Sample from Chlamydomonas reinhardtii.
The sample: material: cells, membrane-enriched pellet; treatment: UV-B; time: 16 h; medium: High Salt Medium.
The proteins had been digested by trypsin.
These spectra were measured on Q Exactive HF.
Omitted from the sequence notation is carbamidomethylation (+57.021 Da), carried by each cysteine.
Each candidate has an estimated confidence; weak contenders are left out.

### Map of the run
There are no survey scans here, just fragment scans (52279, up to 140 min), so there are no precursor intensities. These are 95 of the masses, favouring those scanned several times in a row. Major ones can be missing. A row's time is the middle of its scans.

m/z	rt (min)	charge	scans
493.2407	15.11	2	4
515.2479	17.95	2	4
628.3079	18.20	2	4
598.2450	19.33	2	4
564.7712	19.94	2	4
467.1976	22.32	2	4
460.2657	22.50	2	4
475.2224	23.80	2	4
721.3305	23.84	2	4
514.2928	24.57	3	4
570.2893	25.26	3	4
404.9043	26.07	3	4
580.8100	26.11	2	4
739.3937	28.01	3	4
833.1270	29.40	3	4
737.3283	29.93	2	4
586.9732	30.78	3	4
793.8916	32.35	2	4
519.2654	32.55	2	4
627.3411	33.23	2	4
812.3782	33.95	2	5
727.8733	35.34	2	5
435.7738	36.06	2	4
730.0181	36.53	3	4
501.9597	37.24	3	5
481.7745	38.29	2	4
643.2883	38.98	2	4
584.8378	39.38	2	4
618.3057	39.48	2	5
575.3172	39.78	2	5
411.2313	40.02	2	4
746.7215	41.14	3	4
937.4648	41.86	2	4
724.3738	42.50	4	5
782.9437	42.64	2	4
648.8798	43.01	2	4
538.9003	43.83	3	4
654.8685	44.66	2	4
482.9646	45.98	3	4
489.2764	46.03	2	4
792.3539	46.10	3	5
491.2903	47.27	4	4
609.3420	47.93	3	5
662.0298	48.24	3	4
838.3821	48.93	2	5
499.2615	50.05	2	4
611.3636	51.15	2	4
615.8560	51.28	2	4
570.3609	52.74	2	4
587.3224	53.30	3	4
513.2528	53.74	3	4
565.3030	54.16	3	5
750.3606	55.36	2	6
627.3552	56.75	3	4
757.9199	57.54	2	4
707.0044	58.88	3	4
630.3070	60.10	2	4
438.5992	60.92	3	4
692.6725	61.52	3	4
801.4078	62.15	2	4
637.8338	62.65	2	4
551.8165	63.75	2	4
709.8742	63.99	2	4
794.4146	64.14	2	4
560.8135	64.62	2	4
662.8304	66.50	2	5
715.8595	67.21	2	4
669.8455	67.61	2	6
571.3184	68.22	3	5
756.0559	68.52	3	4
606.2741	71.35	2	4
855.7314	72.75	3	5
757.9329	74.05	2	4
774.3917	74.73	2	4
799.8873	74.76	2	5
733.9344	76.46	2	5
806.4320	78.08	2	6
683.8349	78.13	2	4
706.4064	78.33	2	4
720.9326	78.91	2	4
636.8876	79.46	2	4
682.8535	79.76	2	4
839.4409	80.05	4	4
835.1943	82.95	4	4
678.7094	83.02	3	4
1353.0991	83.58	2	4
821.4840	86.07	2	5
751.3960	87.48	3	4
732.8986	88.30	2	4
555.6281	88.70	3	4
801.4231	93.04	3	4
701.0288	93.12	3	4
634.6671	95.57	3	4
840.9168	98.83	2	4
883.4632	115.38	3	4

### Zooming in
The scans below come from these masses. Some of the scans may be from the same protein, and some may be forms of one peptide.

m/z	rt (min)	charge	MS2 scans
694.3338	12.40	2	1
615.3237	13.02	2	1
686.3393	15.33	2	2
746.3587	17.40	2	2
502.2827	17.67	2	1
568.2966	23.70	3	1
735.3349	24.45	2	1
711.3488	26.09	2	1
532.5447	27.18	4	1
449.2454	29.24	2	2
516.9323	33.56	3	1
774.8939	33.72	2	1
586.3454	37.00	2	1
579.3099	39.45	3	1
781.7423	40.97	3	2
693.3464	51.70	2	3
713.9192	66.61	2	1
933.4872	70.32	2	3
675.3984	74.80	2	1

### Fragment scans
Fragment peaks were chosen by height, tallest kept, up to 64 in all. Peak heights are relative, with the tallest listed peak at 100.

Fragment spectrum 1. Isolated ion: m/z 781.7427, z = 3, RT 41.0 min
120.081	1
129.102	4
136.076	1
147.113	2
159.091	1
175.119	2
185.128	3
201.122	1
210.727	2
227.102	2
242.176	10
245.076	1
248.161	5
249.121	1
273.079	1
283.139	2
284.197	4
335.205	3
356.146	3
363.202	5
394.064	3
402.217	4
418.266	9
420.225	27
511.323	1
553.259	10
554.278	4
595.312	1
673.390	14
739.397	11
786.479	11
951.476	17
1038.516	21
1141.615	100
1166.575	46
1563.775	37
Shortlist:
1. IKCPNAGKDFAPEEISAQVLR (prob. 90%)
Identified fragments: 175.119 is y1; 673.390 is y6; 786.479 is y7; 1141.615 is y10; 402.217 is b3; 595.312 is b5-H2O; 283.139 is PNA internal; 356.146 is PEE internal; 120.081 is imm F

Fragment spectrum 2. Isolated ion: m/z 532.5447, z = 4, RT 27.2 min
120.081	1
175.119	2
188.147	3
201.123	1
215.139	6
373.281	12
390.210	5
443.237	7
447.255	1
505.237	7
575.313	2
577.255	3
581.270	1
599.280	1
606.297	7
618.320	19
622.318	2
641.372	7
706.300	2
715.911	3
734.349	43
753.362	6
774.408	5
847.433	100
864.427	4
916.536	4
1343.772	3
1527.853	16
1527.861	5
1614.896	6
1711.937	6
Shortlist:
1. ATATAPSPSLADKFKPNAIAR (prob. 90%)
Identified fragments: 175.119 is y1; 641.372 is y6; 916.536 is y8; 1343.772 is y12; 715.911 is y13²⁺; 1527.861 is y14; 1614.896 is y15; 1711.937 is y16; 120.081 is imm F

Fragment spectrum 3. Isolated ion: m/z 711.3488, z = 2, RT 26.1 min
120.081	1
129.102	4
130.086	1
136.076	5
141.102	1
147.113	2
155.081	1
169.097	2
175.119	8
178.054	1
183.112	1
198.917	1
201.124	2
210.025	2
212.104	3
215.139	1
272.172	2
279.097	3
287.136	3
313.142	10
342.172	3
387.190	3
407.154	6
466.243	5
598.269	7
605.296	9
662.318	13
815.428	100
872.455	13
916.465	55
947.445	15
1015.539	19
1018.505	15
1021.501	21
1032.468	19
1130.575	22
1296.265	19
Shortlist:
1. AGYDVTPLTAEER (prob. 99%)
Identified fragments: 175.119 is y1; 605.296 is y5; 815.428 is y7; 916.465 is y8; 1015.539 is y9; 1130.575 is y10; 407.154 is b4; 287.136 is y2-NH3; 183.112 is VT-H2O internal; 201.124 is VT internal; 215.139 is LT internal; 279.097 is YD internal; 136.076 is imm Y

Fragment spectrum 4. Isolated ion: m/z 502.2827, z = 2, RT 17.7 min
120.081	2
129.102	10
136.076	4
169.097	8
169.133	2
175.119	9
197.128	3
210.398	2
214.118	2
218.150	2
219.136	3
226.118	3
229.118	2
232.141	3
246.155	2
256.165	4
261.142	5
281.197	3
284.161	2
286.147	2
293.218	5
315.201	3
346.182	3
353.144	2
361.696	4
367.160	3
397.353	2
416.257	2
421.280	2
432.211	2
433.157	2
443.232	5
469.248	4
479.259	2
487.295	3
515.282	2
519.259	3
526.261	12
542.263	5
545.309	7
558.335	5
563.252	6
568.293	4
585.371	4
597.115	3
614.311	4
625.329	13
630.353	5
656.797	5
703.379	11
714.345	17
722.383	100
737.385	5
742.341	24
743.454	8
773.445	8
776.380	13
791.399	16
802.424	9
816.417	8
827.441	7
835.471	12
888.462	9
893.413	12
Shortlist:
1. APIPVSYTR (prob. 99%)
Identified fragments: 175.119 is y1; 526.261 is y4; 625.329 is y5; 722.383 is y6; 361.696 is y6²⁺; 835.471 is y7; 169.097 is b2; 284.161 is PVS internal; 136.076 is imm Y

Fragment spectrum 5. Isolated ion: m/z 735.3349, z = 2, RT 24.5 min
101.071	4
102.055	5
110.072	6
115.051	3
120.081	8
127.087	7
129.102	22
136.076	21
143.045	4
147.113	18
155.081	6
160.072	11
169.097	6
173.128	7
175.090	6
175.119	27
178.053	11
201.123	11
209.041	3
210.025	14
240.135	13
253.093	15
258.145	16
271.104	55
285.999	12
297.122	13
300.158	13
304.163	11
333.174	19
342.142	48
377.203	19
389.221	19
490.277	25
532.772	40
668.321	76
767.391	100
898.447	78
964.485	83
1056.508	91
Shortlist:
1. (+27.99)-NQAETMVYQTEK (prob. 90%)
Identified fragments: 147.113 is y1; 377.203 is y3; 668.321 is y5; 767.391 is y6; 898.447 is y7; 143.045 is b1; 271.104 is b2; 342.142 is b3; 129.102 is y1-H2O; 258.145 is y2-H2O; 253.093 is b2-H2O; 115.051 is a1; 101.071 is imm Q; 102.055 is imm E; 136.076 is imm Y

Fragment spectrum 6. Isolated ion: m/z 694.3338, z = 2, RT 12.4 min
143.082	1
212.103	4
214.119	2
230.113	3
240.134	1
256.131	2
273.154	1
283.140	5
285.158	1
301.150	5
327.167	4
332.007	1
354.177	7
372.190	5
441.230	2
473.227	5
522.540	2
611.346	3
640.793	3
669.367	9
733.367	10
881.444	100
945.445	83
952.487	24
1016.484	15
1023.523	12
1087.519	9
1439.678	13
Shortlist:
1. ASAAAAPDVM(+15.99)AGPSR (prob. 90%)
Identified fragments: 733.367 is y7; 945.445 is y9; 473.227 is y9²⁺; 1016.484 is y10; 1087.519 is y11; 230.113 is b3; 301.150 is b4; 372.190 is b5; 669.367 is y7-CH4SO; 881.444 is y9-CH4SO; 441.230 is y9-CH4SO²⁺; 952.487 is y10-CH4SO; 1023.523 is y11-CH4SO; 212.103 is b3-H2O; 283.140 is b4-H2O; 354.177 is b5-H2O; 273.154 is a4; 143.082 is AA internal; 214.119 is AAA internal; 240.134 is AAP internal; 285.158 is AAAA internal

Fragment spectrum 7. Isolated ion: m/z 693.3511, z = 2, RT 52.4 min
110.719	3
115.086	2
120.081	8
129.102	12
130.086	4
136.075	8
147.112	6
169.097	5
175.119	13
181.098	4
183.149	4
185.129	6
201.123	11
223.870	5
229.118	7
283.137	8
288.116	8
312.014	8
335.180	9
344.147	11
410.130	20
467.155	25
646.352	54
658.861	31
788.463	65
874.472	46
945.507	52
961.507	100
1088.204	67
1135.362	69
Shortlist:
1. DLDPAEVSAALER (prob. 99%)
Identified fragments: 175.119 is y1; 646.352 is y6; 874.472 is y8; 945.507 is y9; 229.118 is b2; 344.147 is b3; 201.123 is a2

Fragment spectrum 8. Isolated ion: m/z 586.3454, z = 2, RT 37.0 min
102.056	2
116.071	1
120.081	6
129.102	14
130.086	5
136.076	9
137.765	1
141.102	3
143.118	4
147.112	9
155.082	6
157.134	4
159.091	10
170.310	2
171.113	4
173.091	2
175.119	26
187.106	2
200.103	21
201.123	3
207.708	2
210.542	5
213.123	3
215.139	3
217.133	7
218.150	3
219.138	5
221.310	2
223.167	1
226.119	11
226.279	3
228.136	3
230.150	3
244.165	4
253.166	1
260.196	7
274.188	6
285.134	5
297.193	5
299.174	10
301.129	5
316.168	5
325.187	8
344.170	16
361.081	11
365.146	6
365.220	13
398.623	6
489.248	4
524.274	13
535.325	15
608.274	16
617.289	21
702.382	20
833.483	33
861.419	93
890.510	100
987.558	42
Shortlist:
1. LAPGAVQAVFAK (prob. 99%)
Identified fragments: 147.112 is y1; 218.150 is y2; 365.220 is y3; 535.325 is y5; 833.483 is y8; 890.510 is y9; 987.558 is y10; 129.102 is y1-H2O; 130.086 is y1-NH3; 201.123 is y2-NH3; 157.134 is a2; 226.119 is APG internal; 228.136 is GAV internal; 299.174 is AVQ internal; 325.187 is PGAV internal; 120.081 is imm F

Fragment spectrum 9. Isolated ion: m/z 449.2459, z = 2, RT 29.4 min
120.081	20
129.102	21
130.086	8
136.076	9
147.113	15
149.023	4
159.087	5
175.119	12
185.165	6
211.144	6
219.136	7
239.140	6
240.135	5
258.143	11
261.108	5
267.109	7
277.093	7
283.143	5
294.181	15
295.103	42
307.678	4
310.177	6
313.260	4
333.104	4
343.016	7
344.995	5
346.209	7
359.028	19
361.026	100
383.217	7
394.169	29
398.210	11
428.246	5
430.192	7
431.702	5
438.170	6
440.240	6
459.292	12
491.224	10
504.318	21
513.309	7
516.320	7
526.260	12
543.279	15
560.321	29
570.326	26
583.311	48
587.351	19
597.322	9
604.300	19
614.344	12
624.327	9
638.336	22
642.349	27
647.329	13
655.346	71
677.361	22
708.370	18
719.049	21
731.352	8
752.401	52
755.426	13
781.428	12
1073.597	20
Shortlist:
1. (+27.99)-EHVPLFK (prob. 70%)
2. none of these (prob. 30%)
Identified fragments: 147.113 is y1; 294.181 is y2; 504.318 is y4; 295.103 is b2; 394.169 is b3; 491.224 is b4; 129.102 is y1-H2O; 130.086 is y1-NH3; 277.093 is b2-H2O; 267.109 is a2; 440.240 is precursor-H2O²⁺; 120.081 is imm F

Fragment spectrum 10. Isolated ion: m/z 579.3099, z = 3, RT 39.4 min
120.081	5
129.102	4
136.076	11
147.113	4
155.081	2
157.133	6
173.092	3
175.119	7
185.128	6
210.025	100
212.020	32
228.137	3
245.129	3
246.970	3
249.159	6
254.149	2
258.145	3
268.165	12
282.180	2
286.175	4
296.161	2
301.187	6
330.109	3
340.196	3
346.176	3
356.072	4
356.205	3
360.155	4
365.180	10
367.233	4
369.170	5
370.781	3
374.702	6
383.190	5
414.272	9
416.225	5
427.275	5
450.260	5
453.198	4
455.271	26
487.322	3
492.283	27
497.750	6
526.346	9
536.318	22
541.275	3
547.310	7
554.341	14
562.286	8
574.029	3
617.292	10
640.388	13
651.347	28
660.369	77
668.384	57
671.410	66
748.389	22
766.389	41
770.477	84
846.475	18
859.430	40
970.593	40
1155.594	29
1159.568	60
Shortlist: no peptide assigned

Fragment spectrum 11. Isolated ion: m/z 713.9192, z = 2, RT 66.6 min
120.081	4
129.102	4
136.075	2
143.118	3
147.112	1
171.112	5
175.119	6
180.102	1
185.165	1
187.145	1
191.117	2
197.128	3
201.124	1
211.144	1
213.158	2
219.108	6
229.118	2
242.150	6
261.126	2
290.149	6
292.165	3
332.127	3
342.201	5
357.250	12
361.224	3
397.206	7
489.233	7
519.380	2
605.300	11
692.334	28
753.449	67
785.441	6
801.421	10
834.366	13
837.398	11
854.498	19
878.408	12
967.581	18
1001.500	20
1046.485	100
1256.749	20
Shortlist:
1. AVAFALTPGLEPIK (prob. 99%)
Identified fragments: 147.112 is y1; 357.250 is y3; 753.449 is y7; 854.498 is y8; 967.581 is y9; 171.112 is b2; 242.150 is b3; 129.102 is y1-H2O; 143.118 is a2; 290.149 is AFA internal; 397.206 is PGLE internal; 120.081 is imm F

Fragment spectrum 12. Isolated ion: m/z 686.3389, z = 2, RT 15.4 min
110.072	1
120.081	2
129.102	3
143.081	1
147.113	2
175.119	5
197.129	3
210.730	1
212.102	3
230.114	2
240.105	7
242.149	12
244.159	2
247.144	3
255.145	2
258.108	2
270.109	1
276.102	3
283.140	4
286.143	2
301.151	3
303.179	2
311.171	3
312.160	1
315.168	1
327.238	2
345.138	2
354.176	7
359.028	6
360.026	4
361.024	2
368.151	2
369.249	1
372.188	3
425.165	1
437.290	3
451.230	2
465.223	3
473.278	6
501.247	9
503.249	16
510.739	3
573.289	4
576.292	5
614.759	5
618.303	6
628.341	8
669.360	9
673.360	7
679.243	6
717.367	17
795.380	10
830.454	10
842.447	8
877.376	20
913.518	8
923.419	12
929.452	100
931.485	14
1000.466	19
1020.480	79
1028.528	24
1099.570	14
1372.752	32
Against scan 6, this peptide measures about 15.99 Da lighter. The peaks in common include that scan's b3, b4 and b5. Moved by the same mass: that scan's y7 to 717.367, y9 to 929.452.
Shortlist:
1. ASAAAAPDVMAGPSR (prob. 98%)
Identified fragments: 175.119 is y1; 618.303 is y6; 717.367 is y7; 929.452 is y9; 230.114 is b3; 301.151 is b4; 372.188 is b5; 212.102 is b3-H2O; 283.140 is b4-H2O; 354.176 is b5-H2O; 311.171 is AAAP internal

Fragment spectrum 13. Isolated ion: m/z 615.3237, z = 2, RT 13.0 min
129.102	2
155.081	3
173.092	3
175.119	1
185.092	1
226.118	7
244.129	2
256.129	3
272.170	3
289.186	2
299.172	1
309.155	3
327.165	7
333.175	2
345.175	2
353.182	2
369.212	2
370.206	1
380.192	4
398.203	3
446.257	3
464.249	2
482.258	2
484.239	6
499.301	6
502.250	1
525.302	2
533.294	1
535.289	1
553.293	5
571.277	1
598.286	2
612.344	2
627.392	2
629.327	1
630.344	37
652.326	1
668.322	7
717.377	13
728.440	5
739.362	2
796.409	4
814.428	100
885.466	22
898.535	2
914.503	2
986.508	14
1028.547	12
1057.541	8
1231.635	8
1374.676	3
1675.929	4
Against scan 2, the neutral mass is about 897.52 Da lighter. Moved by the same mass: scan 2's y12 to 446.257 (y4 here), y14 to 630.344 (y6 here), y15 to 717.377 (y7 here), y16 to 814.428 (y8 here).
Shortlist:
1. ATATAPSPSLADK (prob. 99%)
Identified fragments: 333.175 is y3; 446.257 is y4; 533.294 is y5; 630.344 is y6; 717.377 is y7; 814.428 is y8; 885.466 is y9; 986.508 is y10; 1057.541 is y11; 173.092 is b2; 244.129 is b3; 345.175 is b4; 129.102 is y1-H2O; 796.409 is y8-H2O; 155.081 is b2-H2O; 226.118 is b3-H2O; 327.165 is b4-H2O; 398.203 is b5-H2O; 185.092 is PS internal; 256.129 is APS internal; 353.182 is APSP internal; 369.212 is PSLA internal; 482.258 is PSPSL internal; 484.239 is PSLAD internal; 553.293 is PSPSLA internal

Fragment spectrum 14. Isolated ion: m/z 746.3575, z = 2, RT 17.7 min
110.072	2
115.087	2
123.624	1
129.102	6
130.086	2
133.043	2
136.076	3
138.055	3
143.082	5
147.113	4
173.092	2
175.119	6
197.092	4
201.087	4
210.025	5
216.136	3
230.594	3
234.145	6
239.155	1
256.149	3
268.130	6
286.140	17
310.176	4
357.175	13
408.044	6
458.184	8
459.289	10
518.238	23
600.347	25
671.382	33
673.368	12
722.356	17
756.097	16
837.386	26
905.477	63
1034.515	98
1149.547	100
Shortlist:
1. AAAEDEYAATGGPLR (prob. 99%)
Identified fragments: 175.119 is y1; 600.347 is y6; 671.382 is y7; 905.477 is y9; 1034.515 is y10; 1149.547 is y11; 143.082 is b2; 458.184 is b5; 115.087 is a2; 173.092 is AT internal; 201.087 is AE internal; 136.076 is imm Y

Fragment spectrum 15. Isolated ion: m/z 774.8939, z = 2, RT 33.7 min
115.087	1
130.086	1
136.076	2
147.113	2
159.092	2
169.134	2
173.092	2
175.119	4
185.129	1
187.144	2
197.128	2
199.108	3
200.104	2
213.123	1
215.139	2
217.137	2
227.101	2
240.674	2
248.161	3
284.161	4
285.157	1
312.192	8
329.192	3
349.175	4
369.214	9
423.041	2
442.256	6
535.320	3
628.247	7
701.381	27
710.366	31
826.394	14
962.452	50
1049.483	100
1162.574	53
Shortlist:
1. ATLTISHDFAYGPR (prob. 99%)
Identified fragments: 175.119 is y1; 329.192 is y3; 710.366 is y6; 962.452 is y8; 1049.483 is y9; 1162.574 is y10; 173.092 is b2; 369.214 is b4-H2O; 187.144 is TL-CO internal; 197.128 is TL-H2O internal; 215.139 is TL internal; 136.076 is imm Y

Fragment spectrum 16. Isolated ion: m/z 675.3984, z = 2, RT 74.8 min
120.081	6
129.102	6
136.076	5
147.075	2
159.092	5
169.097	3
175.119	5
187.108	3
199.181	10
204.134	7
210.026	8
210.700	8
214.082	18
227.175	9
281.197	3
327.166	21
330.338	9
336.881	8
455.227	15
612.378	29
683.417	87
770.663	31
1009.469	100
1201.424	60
Shortlist:
1. (+27.99)-AGGLQVLPAVIQR (prob. 40%)
2. none of these (prob. 60%)
Identified fragments: 175.119 is y1; 683.417 is y6; 214.082 is b3; 327.166 is b4; 455.227 is b5

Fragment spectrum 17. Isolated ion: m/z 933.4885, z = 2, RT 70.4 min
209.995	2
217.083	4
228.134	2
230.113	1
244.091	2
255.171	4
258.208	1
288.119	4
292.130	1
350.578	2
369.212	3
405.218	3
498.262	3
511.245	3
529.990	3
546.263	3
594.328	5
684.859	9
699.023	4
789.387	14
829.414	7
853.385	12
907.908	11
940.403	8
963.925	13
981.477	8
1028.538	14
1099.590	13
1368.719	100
Shortlist:
1. (+27.99)-IINEPTAASLAYGFDKK (prob. 35%)
2. none of these (prob. 65%)
Identified fragments: 594.328 is y5; 1028.538 is y9; 1099.590 is y10; 1368.719 is y13; 684.859 is y13²⁺; 255.171 is b2; 369.212 is b3; 498.262 is b4; 228.134 is IN internal; 230.113 is AAS internal; 244.091 is NE internal; 292.130 is AYG internal

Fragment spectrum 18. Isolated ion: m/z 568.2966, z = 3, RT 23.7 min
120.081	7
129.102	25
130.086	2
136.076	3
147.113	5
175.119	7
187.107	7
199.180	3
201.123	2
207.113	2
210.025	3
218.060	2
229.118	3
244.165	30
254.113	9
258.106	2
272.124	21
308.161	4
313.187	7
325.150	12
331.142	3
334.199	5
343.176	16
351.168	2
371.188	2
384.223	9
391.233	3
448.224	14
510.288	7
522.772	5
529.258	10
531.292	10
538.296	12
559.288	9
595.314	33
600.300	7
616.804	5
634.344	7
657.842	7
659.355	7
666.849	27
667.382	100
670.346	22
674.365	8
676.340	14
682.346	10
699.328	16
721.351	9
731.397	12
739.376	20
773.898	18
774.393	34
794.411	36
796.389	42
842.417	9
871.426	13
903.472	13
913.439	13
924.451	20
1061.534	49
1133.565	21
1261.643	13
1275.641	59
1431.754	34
Shortlist:
1. GVDVATTRPGDGVSFPK (prob. 99%)
Identified fragments: 147.113 is y1; 244.165 is y2; 391.233 is y3; 1261.643 is y12; 666.849 is y13²⁺; 1431.754 is y14; 773.898 is y15²⁺; 272.124 is b3; 371.188 is b4; 130.086 is y1-NH3; 657.842 is y13-H2O²⁺; 254.113 is b3-H2O; 721.351 is b15-H2O²⁺; 129.102 is a2; 120.081 is imm F; 774.393 is y15²⁺ M+1

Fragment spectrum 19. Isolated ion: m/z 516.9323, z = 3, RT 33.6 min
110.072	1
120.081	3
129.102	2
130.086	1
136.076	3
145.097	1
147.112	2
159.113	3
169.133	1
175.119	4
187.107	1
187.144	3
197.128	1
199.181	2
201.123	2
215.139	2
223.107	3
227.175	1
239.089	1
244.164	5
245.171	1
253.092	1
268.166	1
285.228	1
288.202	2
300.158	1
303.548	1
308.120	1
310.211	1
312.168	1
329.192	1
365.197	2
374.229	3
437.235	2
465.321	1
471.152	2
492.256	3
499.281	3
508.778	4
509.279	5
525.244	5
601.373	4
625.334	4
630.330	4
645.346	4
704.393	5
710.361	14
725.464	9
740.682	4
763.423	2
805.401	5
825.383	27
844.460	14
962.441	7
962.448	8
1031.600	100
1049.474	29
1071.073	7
Same neutral mass as scan 15, in a different charge state and at about the same time. Recurring here: that scan's y1, y3, y6, y8 and y9.
Shortlist:
1. ATLTISHDFAYGPR (prob. 99%)
Identified fragments: 175.119 is y1; 329.192 is y3; 492.256 is y4; 710.361 is y6; 825.383 is y7; 962.448 is y8; 1049.474 is y9; 525.244 is y9²⁺; 312.168 is y3-NH3; 268.166 is b3-H2O; 145.097 is a2; 110.072 is imm H; 120.081 is imm F; 136.076 is imm Y

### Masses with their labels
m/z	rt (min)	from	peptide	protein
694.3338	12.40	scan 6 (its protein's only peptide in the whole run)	ASAAAAPDVM(+15.99)AGPSR	CCS5 (rests on one peptide)
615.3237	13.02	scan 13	ATATAPSPSLADK	PORA
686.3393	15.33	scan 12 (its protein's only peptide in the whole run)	ASAAAAPDVMAGPSR	CCS5 (rests on one peptide)
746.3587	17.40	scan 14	AAAEDEYAATGGPLR	Pseudouridine synthase I TruA alpha/beta domain-containing protein (A0A2K3CSL6)
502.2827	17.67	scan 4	APIPVSYTR	Uncharacterized protein (A0A2K3CTP3)
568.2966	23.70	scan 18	GVDVATTRPGDGVSFPK	peptidylprolyl isomerase (A8HUK0)
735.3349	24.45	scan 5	(+27.99)-NQAETMVYQTEK	Uncharacterized protein (A8HYV3)
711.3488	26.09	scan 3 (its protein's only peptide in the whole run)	AGYDVTPLTAEER	Peptide-methionine (R)-S-oxide reductase (A0A2K3DYQ7) (rests on one peptide)
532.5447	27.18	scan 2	ATATAPSPSLADKFKPNAIAR	PORA
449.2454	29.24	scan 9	(+27.99)-EHVPLFK (uncertain)	PORA, if the peptide is right
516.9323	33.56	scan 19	ATLTISHDFAYGPR	peptidylprolyl isomerase (A8HUK0)
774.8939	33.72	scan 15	ATLTISHDFAYGPR	peptidylprolyl isomerase (A8HUK0)
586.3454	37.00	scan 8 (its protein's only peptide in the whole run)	LAPGAVQAVFAK	Alpha-2-macroglobulin domain-containing protein (A0A2K3CVV5) (rests on one peptide)
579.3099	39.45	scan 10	unknown	-
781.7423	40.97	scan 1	IKCPNAGKDFAPEEISAQVLR	Uncharacterized protein (A8HYV3)
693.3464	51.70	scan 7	DLDPAEVSAALER	Pseudouridine synthase I TruA alpha/beta domain-containing protein (A0A2K3CSL6)
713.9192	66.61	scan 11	AVAFALTPGLEPIK	AAA+ ATPase domain-containing protein (A0A2K3DZD9)
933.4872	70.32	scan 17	(+27.99)-IINEPTAASLAYGFDKK (only a guess)	Uncharacterized protein (A8HYV3), if the peptide is right
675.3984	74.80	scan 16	(+27.99)-AGGLQVLPAVIQR (only a guess)	V-type proton ATPase subunit H (A8HQ97), if the peptide is right

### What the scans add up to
- Scans 1 and 5: 2 peptides of Uncharacterized protein (CHLRE_06g250100v5, A8HYV3). These scans cover residues 139-159 and 571-582 of its 679 residues. Scan 17 may belong here too.
- Scans 2 and 13: 2 peptides of Protochlorophyllide reductase, chloroplastic (PORA, Q39617). These scans cover residues 58-78 of its 397 residues. Scan 9 may belong here too.
- Scans 7 and 14: 2 peptides of Pseudouridine synthase I TruA alpha/beta domain-containing protein (CHLRE_16g691900v5, A0A2K3CSL6). These scans cover residues 55-69 and 239-251 of its 642 residues.
- Scans 15, 18 and 19: 2 peptides of peptidylprolyl isomerase (CHLRE_13g586300v5, A8HUK0). These scans cover residues 2-18 and 73-86 of its 108 residues.